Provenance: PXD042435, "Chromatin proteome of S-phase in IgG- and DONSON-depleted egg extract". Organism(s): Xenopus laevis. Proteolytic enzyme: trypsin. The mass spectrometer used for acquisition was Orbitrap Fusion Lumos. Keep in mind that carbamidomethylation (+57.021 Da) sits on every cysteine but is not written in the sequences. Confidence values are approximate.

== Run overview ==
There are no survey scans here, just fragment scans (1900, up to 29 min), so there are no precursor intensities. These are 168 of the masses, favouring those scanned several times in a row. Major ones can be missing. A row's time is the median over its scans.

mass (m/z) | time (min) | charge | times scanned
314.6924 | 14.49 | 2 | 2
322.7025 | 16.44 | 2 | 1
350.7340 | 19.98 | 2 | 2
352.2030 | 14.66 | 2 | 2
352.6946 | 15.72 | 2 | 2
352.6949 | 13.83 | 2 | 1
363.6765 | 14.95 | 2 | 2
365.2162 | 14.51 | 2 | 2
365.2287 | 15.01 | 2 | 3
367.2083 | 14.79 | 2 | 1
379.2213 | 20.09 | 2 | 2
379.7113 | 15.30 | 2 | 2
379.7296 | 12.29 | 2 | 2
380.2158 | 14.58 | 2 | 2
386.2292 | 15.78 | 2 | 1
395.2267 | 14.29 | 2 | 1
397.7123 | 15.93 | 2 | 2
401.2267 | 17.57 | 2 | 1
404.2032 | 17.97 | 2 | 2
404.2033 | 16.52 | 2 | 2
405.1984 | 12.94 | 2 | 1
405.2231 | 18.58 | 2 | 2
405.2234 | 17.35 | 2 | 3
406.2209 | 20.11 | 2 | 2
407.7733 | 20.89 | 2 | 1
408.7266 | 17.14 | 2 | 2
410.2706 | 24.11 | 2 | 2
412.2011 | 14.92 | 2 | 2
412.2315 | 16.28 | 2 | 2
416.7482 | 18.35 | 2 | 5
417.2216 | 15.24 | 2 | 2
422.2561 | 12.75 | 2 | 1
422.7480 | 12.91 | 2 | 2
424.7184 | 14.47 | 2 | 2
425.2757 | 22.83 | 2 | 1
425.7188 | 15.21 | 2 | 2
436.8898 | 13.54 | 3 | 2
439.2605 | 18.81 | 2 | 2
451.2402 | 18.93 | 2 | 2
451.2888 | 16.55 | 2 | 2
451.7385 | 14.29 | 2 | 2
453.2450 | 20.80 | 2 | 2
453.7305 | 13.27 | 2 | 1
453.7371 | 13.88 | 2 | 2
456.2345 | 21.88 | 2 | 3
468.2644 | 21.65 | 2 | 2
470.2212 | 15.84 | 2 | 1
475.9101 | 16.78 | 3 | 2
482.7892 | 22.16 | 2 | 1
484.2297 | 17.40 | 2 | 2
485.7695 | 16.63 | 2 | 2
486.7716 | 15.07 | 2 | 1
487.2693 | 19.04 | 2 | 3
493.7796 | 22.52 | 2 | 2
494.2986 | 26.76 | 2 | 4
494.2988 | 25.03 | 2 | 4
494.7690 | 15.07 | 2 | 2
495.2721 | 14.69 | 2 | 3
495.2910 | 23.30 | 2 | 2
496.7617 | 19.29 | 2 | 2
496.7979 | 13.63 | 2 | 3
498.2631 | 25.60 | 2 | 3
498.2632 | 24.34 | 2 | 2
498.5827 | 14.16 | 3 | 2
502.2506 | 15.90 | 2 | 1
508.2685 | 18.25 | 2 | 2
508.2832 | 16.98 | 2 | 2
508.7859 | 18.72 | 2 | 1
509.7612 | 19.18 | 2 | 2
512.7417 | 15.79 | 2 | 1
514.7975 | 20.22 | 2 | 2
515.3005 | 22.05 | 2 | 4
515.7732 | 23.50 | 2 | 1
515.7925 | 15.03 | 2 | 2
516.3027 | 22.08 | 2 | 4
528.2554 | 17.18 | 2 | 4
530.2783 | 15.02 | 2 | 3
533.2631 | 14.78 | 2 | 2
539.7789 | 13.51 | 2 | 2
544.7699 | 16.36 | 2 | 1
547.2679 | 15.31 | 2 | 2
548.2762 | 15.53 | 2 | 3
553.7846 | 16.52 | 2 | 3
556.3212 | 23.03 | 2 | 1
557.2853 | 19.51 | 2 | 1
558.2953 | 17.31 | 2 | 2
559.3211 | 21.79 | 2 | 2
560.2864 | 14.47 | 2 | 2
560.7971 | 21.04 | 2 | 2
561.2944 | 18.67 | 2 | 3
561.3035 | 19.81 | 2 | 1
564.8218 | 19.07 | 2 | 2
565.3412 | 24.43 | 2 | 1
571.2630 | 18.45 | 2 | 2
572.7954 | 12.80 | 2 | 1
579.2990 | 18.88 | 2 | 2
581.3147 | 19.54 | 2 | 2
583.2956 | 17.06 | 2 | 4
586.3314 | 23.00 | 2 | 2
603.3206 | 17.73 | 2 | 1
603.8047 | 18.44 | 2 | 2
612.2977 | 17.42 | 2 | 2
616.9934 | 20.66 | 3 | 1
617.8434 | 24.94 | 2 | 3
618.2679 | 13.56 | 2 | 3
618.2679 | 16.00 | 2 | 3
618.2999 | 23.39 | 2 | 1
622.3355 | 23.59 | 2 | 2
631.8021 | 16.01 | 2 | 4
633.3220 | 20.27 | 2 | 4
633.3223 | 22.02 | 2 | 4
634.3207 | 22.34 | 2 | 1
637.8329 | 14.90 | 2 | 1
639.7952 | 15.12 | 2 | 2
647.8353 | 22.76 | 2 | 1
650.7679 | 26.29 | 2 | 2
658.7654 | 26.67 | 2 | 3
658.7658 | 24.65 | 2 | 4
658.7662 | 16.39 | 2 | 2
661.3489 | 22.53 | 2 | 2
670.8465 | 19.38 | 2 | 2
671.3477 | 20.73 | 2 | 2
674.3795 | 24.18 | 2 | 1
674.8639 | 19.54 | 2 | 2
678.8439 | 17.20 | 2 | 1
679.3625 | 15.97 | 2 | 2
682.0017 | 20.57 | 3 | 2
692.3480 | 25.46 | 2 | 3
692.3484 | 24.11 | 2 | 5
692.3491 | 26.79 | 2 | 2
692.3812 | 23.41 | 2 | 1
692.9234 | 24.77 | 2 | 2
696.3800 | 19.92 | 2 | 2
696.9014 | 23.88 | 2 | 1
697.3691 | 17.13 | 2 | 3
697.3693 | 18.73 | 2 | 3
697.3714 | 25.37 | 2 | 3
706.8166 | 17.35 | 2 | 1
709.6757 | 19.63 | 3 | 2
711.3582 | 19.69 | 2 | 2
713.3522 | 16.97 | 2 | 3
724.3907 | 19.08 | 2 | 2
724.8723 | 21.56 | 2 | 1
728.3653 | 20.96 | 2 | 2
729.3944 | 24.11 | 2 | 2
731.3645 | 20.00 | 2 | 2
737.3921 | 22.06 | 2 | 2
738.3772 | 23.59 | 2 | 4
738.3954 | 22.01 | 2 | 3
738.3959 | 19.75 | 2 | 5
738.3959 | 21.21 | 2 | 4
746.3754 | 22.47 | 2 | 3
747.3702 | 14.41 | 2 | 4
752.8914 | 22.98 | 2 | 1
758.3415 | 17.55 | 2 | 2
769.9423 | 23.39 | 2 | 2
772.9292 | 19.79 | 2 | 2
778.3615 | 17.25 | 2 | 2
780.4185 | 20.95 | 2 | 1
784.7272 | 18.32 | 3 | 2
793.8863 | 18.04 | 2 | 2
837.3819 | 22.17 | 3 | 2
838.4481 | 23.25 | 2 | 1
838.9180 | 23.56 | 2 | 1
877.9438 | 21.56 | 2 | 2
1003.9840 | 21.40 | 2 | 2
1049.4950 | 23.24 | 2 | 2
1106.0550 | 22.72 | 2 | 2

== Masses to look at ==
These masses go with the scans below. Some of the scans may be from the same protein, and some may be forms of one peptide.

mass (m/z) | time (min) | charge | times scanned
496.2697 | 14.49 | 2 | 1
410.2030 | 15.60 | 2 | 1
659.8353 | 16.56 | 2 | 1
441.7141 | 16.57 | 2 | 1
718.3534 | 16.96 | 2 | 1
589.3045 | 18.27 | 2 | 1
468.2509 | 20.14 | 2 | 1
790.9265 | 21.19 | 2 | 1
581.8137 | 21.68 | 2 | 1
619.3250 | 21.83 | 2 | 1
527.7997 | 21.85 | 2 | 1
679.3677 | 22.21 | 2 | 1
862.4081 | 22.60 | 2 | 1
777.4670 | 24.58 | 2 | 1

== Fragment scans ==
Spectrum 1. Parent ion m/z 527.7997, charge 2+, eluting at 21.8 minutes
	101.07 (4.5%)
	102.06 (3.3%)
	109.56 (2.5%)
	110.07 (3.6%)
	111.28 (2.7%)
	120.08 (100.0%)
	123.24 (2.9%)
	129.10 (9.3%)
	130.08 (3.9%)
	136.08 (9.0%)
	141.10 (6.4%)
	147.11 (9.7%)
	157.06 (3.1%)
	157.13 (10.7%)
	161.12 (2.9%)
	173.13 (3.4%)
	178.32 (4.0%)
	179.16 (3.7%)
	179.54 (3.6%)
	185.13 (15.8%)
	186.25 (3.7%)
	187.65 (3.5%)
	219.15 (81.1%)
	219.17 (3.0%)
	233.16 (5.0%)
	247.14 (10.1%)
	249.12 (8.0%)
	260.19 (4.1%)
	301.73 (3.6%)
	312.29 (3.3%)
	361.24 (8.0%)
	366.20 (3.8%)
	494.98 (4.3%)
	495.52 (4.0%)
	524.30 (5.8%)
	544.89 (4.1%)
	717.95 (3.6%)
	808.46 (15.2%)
Suggested sequence: FVGNIYTLK, 0.80
Source protein: Protein Wiz isoform X1 (wiz.L, A0A8J0ULA0), if the peptide is right
Ion assignments: 147.11 (y1) | 260.19 (y2) | 361.24 (y3) | 524.30 (y4) | 808.46 (y7) | 247.14 (b2) | 129.10 (y1-H2O) | 130.08 (y1-NH3) | 219.15 (a2) | 120.08 (F immonium) | 136.08 (Y immonium)

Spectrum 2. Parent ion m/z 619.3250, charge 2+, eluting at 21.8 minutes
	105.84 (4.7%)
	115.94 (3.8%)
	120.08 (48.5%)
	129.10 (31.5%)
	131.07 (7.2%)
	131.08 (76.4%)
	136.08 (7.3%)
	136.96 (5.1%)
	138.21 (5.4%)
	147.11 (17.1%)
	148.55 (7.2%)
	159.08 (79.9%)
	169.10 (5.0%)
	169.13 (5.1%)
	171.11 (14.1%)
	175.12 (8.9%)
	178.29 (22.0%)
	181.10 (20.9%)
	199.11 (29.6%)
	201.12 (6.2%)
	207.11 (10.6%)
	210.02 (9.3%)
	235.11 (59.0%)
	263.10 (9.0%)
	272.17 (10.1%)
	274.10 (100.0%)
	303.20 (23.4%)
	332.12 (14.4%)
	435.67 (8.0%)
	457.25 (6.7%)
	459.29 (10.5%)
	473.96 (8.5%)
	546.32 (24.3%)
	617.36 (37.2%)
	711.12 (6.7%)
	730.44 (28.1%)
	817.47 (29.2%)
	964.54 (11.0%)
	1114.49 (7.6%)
Suggested sequence: SADFSLASGVGVK, 0.99
Source protein: FA complementation group I L homeolog (fanci.L, D2JYR7)
Ion assignments: 147.11 (y1) | 303.20 (y3) | 459.29 (y5) | 546.32 (y6) | 617.36 (y7) | 730.44 (y8) | 817.47 (y9) | 964.54 (y10) | 159.08 (b2) | 274.10 (b3) | 129.10 (y1-H2O) | 131.08 (a2) | 201.12 (int(SL)) | 207.11 (int(FS-CO)) | 235.11 (int(FS)) | 263.10 (int(DF)) | 120.08 (F immonium)

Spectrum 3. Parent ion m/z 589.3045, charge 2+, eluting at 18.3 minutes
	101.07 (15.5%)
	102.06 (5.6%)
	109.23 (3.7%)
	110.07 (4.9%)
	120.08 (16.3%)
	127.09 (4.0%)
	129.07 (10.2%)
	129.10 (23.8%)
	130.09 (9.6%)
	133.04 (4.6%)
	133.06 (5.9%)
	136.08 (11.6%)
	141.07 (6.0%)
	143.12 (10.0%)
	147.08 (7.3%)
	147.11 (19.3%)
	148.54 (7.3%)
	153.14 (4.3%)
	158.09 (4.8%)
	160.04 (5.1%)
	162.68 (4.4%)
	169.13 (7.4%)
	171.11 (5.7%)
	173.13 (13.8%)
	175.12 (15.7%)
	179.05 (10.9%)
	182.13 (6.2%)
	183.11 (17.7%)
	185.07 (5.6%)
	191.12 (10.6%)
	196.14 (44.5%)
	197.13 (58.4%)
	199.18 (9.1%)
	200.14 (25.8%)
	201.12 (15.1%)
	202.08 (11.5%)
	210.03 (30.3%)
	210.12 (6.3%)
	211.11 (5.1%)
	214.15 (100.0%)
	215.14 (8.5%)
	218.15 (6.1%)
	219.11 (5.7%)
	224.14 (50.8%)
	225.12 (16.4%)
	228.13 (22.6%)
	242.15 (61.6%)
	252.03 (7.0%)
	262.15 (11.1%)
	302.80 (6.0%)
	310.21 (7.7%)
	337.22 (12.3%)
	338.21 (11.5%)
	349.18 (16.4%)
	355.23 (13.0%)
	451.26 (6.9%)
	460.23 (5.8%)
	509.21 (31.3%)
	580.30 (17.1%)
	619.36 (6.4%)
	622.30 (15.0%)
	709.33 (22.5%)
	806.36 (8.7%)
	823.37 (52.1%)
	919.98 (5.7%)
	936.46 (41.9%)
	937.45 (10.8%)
Suggested sequence: QLINSLCSSR, 0.99
Source protein: FA complementation group I L homeolog (fanci.L, D2JYR7)
Ion assignments: 175.12 (y1) | 262.15 (y2) | 349.18 (y3) | 509.21 (y4) | 622.30 (y5) | 709.33 (y6) | 823.37 (y7) | 936.46 (y8) | 242.15 (b2) | 355.23 (b3) | 158.09 (y1-NH3) | 224.14 (b2-H2O) | 225.12 (b2-NH3) | 337.22 (b3-H2O) | 338.21 (b3-NH3) | 451.26 (b4-H2O) | 101.07 (a1) | 214.15 (a2) | 580.30 (prec-H2O 2+) | 173.13 (int(SL-CO)) | 183.11 (int(SL-H2O)) | 200.14 (int(IN-CO)) | 201.12 (int(SL)) | 202.08 (int(NS)) | 228.13 (int(IN)) | 133.04 (C(cam) immonium)

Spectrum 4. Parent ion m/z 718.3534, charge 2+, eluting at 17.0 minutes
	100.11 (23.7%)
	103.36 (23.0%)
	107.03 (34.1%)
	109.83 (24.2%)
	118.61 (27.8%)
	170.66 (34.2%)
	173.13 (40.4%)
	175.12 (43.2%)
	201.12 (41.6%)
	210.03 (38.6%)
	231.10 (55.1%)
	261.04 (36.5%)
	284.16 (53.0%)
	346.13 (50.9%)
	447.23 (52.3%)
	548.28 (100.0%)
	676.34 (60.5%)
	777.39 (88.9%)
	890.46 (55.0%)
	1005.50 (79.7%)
Suggested sequence: LSTEDLTQTSNAR, 0.99
Source protein: FA complementation group I L homeolog (fanci.L, D2JYR7)
Ion assignments: 175.12 (y1) | 447.23 (y4) | 548.28 (y5) | 676.34 (y6) | 777.39 (y7) | 1005.50 (y9) | 201.12 (b2) | 284.16 (b3-H2O) | 173.13 (a2) | 231.10 (int(TE)) | 346.13 (int(TED))

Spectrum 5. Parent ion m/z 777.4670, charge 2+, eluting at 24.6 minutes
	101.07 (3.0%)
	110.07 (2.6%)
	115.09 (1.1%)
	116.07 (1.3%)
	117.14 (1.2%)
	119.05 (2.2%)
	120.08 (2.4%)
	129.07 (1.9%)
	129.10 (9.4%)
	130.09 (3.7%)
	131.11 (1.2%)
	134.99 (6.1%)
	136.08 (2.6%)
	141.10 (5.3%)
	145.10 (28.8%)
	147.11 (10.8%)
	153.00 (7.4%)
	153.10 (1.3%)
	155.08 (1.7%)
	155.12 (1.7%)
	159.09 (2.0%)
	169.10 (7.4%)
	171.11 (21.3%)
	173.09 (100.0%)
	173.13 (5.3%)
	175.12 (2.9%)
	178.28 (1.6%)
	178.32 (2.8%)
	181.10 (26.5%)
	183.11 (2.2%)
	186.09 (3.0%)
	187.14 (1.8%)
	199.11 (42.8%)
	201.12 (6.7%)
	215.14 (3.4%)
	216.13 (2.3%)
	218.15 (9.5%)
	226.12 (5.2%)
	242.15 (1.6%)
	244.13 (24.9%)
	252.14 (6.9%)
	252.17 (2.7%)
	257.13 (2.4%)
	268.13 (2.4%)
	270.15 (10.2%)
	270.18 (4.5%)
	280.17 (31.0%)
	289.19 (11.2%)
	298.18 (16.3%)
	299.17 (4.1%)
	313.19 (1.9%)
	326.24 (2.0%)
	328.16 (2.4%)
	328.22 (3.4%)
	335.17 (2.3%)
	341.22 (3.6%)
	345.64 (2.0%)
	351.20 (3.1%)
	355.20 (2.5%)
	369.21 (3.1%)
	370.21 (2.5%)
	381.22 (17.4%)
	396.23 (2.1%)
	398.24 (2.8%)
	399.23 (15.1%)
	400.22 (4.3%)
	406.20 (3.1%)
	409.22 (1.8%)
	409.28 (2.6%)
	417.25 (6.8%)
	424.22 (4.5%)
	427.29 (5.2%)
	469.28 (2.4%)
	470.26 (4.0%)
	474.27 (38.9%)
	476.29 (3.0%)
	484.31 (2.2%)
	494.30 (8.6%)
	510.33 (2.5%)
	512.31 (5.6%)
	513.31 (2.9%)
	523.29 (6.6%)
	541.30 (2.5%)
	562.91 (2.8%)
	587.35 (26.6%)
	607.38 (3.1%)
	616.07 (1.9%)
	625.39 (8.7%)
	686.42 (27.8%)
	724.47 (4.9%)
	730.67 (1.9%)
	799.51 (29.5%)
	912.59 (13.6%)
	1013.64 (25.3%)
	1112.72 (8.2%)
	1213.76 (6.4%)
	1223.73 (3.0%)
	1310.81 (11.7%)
Suggested sequence: TAAPTVTLLVLGQAAK, 0.99
Source protein: FA complementation group I L homeolog (fanci.L, D2JYR7)
Ion assignments: 147.11 (y1) | 218.15 (y2) | 289.19 (y3) | 417.25 (y4) | 474.27 (y5) | 587.35 (y6) | 686.42 (y7) | 799.51 (y8) | 912.59 (y9) | 1013.64 (y10) | 1112.72 (y11) | 1213.76 (y12) | 607.38 (y12 2+) | 1310.81 (y13) | 173.09 (b2) | 244.13 (b3) | 541.30 (b6) | 129.10 (y1-H2O) | 130.09 (y1-NH3) | 201.12 (y2-NH3) | 400.22 (y4-NH3) | 155.08 (b2-H2O) | 226.12 (b3-H2O) | 424.22 (b5-H2O) | 523.29 (b6-H2O) | 145.10 (a2) | 216.13 (a3) | 513.31 (a6) | 141.10 (int(AP-CO)) | 169.10 (int(AP)) | 171.11 (int(LG)) | 181.10 (int(PT-H2O)) | 186.09 (int(GQ)) | 187.14 (int(TL-CO)) | 199.11 (int(PT)) | 215.14 (int(TL)) | 252.14 (int(APT-H2O)) | 257.13 (int(GQA)) | 270.15 (int(APT)) | 270.18 (int(VLG)) | 280.17 (int(PTV-H2O)) | 298.18 (int(PTV)) | 299.17 (int(LGQ)) | 328.16 (int(GQAA)) | 328.22 (int(TLL)) | 369.21 (int(APTV)) | 370.21 (int(LGQA)) | 398.24 (int(VLGQ)) | 399.23 (int(PTVT)) | 427.29 (int(VTLL)) | 512.31 (int(PTVTL)) | 625.39 (int(PTVTLL)) | 101.07 (Q immonium)

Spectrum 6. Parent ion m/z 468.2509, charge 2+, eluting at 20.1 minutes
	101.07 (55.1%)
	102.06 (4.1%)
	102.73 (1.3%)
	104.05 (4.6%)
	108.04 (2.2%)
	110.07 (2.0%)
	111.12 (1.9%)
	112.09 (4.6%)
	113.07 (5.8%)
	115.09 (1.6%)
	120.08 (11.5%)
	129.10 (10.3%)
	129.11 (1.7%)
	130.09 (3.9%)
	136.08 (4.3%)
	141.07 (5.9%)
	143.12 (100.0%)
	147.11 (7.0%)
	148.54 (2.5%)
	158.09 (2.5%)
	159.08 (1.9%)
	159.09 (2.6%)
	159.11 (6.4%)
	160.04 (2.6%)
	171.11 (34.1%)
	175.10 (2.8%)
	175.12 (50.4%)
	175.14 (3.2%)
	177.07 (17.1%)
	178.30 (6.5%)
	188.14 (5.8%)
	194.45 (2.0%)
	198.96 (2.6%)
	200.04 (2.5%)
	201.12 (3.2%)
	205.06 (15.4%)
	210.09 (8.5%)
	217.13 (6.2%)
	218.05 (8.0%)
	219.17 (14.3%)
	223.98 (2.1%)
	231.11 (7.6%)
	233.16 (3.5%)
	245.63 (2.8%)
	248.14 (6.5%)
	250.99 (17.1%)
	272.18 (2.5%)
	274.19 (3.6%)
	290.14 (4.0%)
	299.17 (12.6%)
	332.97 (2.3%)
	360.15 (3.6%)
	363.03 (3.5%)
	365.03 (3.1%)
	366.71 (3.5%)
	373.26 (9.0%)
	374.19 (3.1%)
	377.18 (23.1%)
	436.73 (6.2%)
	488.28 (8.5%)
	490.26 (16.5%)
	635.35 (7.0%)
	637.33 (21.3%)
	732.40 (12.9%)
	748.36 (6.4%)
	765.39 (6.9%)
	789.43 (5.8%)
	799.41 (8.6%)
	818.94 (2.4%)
Suggested sequence: GLQFISDR, 0.99
Source protein: Kinesin-like protein KIF14 (kif14l.L, A0A8J0THU8)
Ion assignments: 175.12 (y1) | 290.14 (y2) | 377.18 (y3) | 490.26 (y4) | 245.63 (y4 2+) | 637.33 (y5) | 765.39 (y6) | 171.11 (b2) | 299.17 (b3) | 158.09 (y1-NH3) | 360.15 (y3-NH3) | 748.36 (y6-NH3) | 374.19 (y6-H2O 2+) | 143.12 (a2) | 201.12 (int(IS)) | 101.07 (Q immonium) | 112.09 (R-NH3 immonium) | 120.08 (F immonium)

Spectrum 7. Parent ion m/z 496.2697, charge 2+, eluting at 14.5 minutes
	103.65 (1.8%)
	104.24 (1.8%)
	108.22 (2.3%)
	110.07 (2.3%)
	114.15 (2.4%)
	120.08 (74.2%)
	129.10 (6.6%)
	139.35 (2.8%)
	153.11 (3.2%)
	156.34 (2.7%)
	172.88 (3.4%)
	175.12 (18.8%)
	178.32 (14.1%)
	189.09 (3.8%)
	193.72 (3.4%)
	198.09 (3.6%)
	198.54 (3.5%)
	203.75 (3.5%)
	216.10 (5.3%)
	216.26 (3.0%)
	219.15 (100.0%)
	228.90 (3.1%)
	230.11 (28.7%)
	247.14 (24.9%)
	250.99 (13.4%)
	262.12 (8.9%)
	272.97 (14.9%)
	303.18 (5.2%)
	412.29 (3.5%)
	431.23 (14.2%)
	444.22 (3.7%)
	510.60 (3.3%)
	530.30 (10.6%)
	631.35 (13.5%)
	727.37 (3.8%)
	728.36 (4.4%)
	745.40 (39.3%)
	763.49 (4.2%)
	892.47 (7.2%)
Suggested sequence: VFNTVQQR, 0.99
Source protein: FA complementation group I L homeolog (fanci.L, D2JYR7)
Ion assignments: 175.12 (y1) | 303.18 (y2) | 431.23 (y3) | 530.30 (y4) | 631.35 (y5) | 745.40 (y6) | 892.47 (y7) | 247.14 (b2) | 727.37 (y6-H2O) | 728.36 (y6-NH3) | 444.22 (b4-H2O) | 219.15 (a2) | 198.09 (int(NT-H2O)) | 216.10 (int(NT)) | 262.12 (int(FN)) | 120.08 (F immonium)

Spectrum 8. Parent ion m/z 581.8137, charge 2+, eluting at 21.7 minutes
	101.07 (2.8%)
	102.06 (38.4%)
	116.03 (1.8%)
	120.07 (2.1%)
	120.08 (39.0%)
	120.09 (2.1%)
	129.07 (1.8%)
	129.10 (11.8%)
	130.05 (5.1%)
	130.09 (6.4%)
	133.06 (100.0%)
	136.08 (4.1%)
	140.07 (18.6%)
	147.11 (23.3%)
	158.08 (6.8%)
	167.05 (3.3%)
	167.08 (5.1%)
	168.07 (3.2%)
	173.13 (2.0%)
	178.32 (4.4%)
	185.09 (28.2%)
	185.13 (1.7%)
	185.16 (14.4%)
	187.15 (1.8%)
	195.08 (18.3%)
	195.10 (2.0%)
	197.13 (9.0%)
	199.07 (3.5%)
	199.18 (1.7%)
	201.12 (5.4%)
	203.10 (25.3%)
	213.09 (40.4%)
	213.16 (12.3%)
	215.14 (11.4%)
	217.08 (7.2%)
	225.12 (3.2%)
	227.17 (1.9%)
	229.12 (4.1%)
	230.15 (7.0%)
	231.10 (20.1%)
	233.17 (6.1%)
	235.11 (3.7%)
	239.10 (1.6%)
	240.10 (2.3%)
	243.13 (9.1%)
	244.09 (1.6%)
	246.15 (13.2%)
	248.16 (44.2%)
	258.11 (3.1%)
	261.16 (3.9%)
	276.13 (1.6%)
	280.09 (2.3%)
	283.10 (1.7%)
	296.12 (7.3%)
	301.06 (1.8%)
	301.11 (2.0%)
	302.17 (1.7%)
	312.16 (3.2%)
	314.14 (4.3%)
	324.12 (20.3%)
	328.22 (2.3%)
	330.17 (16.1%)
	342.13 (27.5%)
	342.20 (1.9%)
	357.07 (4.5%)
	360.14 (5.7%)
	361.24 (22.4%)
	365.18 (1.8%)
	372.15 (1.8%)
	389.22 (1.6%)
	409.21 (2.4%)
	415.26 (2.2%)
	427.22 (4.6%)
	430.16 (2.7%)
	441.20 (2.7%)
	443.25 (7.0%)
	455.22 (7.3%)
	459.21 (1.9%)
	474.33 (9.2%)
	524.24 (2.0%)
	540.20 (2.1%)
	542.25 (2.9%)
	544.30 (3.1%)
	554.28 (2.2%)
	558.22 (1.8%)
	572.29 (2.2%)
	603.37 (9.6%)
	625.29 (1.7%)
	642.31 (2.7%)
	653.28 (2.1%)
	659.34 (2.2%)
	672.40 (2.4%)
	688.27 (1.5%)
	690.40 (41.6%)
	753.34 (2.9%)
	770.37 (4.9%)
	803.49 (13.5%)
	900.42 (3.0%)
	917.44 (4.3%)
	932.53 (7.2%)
Suggested sequence: ETELSEIITK, 0.99
Source protein: FA complementation group I L homeolog (fanci.L, D2JYR7)
Ion assignments: 147.11 (y1) | 248.16 (y2) | 361.24 (y3) | 474.33 (y4) | 603.37 (y5) | 690.40 (y6) | 803.49 (y7) | 932.53 (y8) | 231.10 (b2) | 360.14 (b3) | 129.10 (y1-H2O) | 130.09 (y1-NH3) | 230.15 (y2-H2O) | 672.40 (y6-H2O) | 213.09 (b2-H2O) | 342.13 (b3-H2O) | 455.22 (b4-H2O) | 542.25 (b5-H2O) | 102.06 (a1) | 203.10 (a2) | 173.13 (int(LS-CO)) | 187.15 (int(IT-CO)) | 197.13 (int(IT-H2O)) | 199.07 (int(SE-H2O)) | 199.18 (int(II-CO)) | 201.12 (int(LS)) | 215.14 (int(IT)) | 217.08 (int(SE)) | 225.12 (int(EL-H2O)) | 227.17 (int(II)) | 243.13 (int(EL)) | 312.16 (int(ELS-H2O)) | 328.22 (int(IIT)) | 330.17 (int(ELS)) | 443.25 (int(LSEI)) | 459.21 (int(ELSE))

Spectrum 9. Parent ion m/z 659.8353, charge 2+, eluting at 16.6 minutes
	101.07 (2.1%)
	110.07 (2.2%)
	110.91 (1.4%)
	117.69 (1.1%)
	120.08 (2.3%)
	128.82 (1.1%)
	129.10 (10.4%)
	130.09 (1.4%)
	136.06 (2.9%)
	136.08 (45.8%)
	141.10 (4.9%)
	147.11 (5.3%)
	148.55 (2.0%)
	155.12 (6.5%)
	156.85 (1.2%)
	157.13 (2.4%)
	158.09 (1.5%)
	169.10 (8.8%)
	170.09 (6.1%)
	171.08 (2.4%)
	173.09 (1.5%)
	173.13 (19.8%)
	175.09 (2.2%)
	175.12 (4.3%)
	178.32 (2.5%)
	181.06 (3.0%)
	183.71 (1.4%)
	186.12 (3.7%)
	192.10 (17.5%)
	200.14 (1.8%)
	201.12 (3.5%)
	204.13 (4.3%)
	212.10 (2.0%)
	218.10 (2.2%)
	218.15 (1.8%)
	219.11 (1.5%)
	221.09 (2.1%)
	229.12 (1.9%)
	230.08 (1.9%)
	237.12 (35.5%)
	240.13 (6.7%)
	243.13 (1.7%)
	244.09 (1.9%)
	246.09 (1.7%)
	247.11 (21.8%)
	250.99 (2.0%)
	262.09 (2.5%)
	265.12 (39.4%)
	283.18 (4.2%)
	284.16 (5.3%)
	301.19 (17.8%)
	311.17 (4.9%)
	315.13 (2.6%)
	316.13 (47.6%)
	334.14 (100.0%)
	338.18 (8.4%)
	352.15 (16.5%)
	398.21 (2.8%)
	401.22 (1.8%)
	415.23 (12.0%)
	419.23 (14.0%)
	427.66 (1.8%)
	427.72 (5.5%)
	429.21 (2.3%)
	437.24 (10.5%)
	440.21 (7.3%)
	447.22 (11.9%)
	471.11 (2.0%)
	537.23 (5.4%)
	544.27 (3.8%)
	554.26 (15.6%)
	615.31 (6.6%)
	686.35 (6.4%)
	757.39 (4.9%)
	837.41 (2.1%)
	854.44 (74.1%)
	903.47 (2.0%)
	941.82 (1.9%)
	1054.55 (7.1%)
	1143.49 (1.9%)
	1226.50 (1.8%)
Suggested sequence: YTSIPAAAENPGK, 0.99
Source protein: FA complementation group I L homeolog (fanci.L, D2JYR7)
Ion assignments: 147.11 (y1) | 204.13 (y2) | 301.19 (y3) | 415.23 (y4) | 544.27 (y5) | 615.31 (y6) | 686.35 (y7) | 757.39 (y8) | 854.44 (y9) | 427.72 (y9 2+) | 1054.55 (y11) | 265.12 (b2) | 352.15 (b3) | 129.10 (y1-H2O) | 130.09 (y1-NH3) | 186.12 (y2-H2O) | 283.18 (y3-H2O) | 284.16 (y3-NH3) | 837.41 (y9-NH3) | 247.11 (b2-H2O) | 334.14 (b3-H2O) | 447.22 (b4-H2O) | 237.12 (a2) | 141.10 (int(PA-CO)) | 169.10 (int(PA)) | 173.13 (int(SI-CO)) | 201.12 (int(SI)) | 212.10 (int(NP)) | 240.13 (int(PAA)) | 244.09 (int(EN)) | 311.17 (int(PAAA)) | 315.13 (int(AEN)) | 440.21 (int(PAAAE)) | 554.26 (int(PAAAEN)) | 136.08 (Y immonium)

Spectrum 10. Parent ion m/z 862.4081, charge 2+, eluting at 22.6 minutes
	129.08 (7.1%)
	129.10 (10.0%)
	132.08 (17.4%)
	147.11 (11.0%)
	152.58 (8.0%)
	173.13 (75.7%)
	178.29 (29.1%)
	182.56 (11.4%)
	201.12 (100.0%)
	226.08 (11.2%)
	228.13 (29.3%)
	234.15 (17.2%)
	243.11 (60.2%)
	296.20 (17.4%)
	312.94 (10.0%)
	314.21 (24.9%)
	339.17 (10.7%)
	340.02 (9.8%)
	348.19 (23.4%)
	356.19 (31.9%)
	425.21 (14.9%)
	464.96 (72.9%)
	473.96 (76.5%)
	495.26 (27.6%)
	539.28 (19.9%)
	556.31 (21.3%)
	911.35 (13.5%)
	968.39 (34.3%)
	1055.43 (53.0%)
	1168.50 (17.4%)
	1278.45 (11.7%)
Suggested sequence: SLINQLSGGEDDFNSK, 0.99
Source protein: FA complementation group I L homeolog (fanci.L, D2JYR7)
Ion assignments: 147.11 (y1) | 234.15 (y2) | 348.19 (y3) | 495.26 (y4) | 968.39 (y9) | 1055.43 (y10) | 1168.50 (y11) | 201.12 (b2) | 314.21 (b3) | 556.31 (b5) | 129.10 (y1-H2O) | 296.20 (b3-H2O) | 539.28 (b5-NH3) | 173.13 (a2) | 228.13 (int(IN)) | 243.11 (int(NQ)) | 356.19 (int(INQ))

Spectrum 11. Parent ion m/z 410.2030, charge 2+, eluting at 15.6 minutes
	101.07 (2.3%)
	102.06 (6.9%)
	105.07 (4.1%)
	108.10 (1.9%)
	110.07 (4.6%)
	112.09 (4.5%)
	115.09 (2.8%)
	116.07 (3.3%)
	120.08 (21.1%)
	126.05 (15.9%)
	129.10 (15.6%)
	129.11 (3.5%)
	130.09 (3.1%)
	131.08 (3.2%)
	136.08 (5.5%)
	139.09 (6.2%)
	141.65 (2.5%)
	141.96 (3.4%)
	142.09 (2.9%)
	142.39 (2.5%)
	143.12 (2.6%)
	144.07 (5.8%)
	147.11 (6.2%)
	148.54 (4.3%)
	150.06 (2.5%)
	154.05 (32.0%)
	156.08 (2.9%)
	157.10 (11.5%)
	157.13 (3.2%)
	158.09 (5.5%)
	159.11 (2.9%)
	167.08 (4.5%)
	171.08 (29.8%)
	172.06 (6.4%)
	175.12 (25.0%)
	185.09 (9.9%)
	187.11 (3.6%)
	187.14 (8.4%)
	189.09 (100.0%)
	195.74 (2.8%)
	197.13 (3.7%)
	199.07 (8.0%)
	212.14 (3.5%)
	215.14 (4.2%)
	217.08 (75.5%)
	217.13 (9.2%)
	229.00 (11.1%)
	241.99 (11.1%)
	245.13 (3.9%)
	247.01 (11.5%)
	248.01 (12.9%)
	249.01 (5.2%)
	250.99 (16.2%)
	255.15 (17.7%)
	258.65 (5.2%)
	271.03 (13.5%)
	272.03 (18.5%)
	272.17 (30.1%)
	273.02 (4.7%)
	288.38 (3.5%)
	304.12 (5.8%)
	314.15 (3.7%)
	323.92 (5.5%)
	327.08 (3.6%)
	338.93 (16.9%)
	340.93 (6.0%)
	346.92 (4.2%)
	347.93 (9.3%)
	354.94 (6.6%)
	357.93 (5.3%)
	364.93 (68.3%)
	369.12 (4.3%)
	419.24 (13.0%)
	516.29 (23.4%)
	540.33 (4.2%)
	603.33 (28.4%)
Suggested sequence: SESPFPR, 0.95
Source protein: Uncharacterized protein (XELAEV_18014519mg, A0A974DHE4)
Ion assignments: 175.12 (y1) | 272.17 (y2) | 419.24 (y3) | 516.29 (y4) | 258.65 (y4 2+) | 603.33 (y5) | 217.08 (b2) | 304.12 (b3) | 158.09 (y1-NH3) | 255.15 (y2-NH3) | 199.07 (b2-H2O) | 189.09 (a2) | 157.10 (int(SP-CO)) | 167.08 (int(SP-H2O)) | 185.09 (int(SP)) | 217.13 (int(PF-CO)) | 245.13 (int(PF)) | 102.06 (E immonium) | 112.09 (R-NH3 immonium) | 120.08 (F immonium) | 129.11 (R immonium)

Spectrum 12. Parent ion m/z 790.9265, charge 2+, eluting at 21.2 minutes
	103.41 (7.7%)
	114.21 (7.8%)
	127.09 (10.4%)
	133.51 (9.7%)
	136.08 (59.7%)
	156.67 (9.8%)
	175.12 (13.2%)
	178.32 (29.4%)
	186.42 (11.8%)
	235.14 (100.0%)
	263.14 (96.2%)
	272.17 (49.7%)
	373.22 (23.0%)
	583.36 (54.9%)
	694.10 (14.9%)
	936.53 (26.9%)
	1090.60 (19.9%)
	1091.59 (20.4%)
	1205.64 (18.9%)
Suggested sequence: VYLDGPPQQPLTPR, 0.99
Source protein: Uncharacterized protein (XELAEV_18014519mg, A0A974DHE4)
Ion assignments: 175.12 (y1) | 272.17 (y2) | 373.22 (y3) | 583.36 (y5) | 936.53 (y8) | 1090.60 (y10) | 1205.64 (y11) | 263.14 (b2) | 235.14 (a2) | 136.08 (Y immonium) | 1091.59 (y10 isotope)

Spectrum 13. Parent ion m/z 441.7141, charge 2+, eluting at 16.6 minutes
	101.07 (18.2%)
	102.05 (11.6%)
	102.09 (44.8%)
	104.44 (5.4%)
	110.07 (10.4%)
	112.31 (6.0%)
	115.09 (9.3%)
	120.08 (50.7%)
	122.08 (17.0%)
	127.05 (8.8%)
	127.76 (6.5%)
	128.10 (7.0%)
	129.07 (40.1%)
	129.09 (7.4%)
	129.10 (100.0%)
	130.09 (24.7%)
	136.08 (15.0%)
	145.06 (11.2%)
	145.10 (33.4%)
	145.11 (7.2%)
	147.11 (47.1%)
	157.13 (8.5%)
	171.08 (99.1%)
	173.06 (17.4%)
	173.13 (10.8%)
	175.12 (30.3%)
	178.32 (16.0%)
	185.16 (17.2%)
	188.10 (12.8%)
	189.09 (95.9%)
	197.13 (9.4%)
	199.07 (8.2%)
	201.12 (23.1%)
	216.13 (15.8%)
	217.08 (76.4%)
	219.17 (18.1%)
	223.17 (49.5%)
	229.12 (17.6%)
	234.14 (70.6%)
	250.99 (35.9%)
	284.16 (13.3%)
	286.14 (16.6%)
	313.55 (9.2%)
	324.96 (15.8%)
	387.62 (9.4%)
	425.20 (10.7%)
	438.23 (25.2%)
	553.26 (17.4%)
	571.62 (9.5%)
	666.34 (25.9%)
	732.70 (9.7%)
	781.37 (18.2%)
Suggested sequence: TDLDGFSK, 0.99
Source protein: Kinesin-like protein KIF14 (kif14l.L, A0A8J0THU8)
Ion assignments: 147.11 (y1) | 234.14 (y2) | 438.23 (y4) | 553.26 (y5) | 666.34 (y6) | 781.37 (y7) | 217.08 (b2) | 129.10 (y1-H2O) | 130.09 (y1-NH3) | 216.13 (y2-H2O) | 199.07 (b2-H2O) | 189.09 (a2) | 286.14 (int(LDG)) | 120.08 (F immonium)

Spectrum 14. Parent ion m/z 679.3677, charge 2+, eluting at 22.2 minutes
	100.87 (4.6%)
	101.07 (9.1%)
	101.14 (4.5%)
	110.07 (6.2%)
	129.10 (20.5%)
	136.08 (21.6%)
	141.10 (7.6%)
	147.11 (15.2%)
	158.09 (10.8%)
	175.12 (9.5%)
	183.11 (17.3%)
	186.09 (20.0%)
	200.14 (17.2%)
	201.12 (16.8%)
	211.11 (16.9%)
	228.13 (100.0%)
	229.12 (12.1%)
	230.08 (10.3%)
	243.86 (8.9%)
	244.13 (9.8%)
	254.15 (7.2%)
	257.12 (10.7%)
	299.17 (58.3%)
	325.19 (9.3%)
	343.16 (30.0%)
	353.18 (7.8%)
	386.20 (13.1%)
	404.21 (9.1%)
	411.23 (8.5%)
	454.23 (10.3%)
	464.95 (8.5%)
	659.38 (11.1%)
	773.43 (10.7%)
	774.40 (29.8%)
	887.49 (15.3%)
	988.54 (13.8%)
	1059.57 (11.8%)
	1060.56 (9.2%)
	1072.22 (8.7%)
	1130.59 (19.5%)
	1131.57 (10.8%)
Suggested sequence: INAATLDAALQEK, 0.99
Source protein: FA complementation group I L homeolog (fanci.L, D2JYR7)
Ion assignments: 147.11 (y1) | 404.21 (y3) | 659.38 (y6) | 774.40 (y7) | 887.49 (y8) | 988.54 (y9) | 1059.57 (y10) | 1130.59 (y11) | 228.13 (b2) | 299.17 (b3) | 129.10 (y1-H2O) | 386.20 (y3-H2O) | 211.11 (b2-NH3) | 353.18 (b4-NH3) | 454.23 (b5-NH3) | 200.14 (a2) | 158.09 (int(NA-CO)) | 186.09 (int(NA)) | 201.12 (int(LD-CO)) | 229.12 (int(LD)) | 244.13 (int(AAT)) | 257.12 (int(NAA)) | 101.07 (Q immonium)

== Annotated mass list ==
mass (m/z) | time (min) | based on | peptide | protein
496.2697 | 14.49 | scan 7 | VFNTVQQR | fanci.L
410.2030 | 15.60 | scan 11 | SESPFPR | Uncharacterized protein (A0A974DHE4)
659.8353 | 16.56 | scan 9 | YTSIPAAAENPGK | fanci.L
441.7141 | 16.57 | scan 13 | TDLDGFSK | kif14l.L
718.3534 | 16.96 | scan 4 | LSTEDLTQTSNAR | fanci.L
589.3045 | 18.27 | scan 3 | QLINSLCSSR | fanci.L
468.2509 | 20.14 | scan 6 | GLQFISDR | kif14l.L
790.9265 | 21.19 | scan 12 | VYLDGPPQQPLTPR | Uncharacterized protein (A0A974DHE4)
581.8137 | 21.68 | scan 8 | ETELSEIITK | fanci.L
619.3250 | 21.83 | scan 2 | SADFSLASGVGVK | fanci.L
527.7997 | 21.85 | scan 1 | FVGNIYTLK (uncertain) | wiz.L, if the peptide is right
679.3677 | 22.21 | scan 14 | INAATLDAALQEK | fanci.L
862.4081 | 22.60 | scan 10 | SLINQLSGGEDDFNSK | fanci.L
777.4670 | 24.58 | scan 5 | TAAPTVTLLVLGQAAK | fanci.L

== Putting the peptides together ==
- Scans 2, 3, 4, 5, 7, 8, 9, 10 and 14: 9 peptides of FA complementation group I L homeolog (fanci.L, D2JYR7). These scans cover residues 26-35, 158-167, 729-741, 888-900, 918-925, 967-982, 1081-1096, 1117-1129 and 1295-1307 of its 1337 residues.
- Scans 6 and 13: 2 peptides of Kinesin-like protein KIF14 (kif14l.L, A0A8J0THU8). These scans cover residues 1400-1407 and 1416-1423 of its 1540 residues.
- Scans 11 and 12: 2 peptides of Uncharacterized protein (XELAEV_18014519mg, A0A974DHE4). These scans cover residues 76-89 and 517-523 of its 906 residues.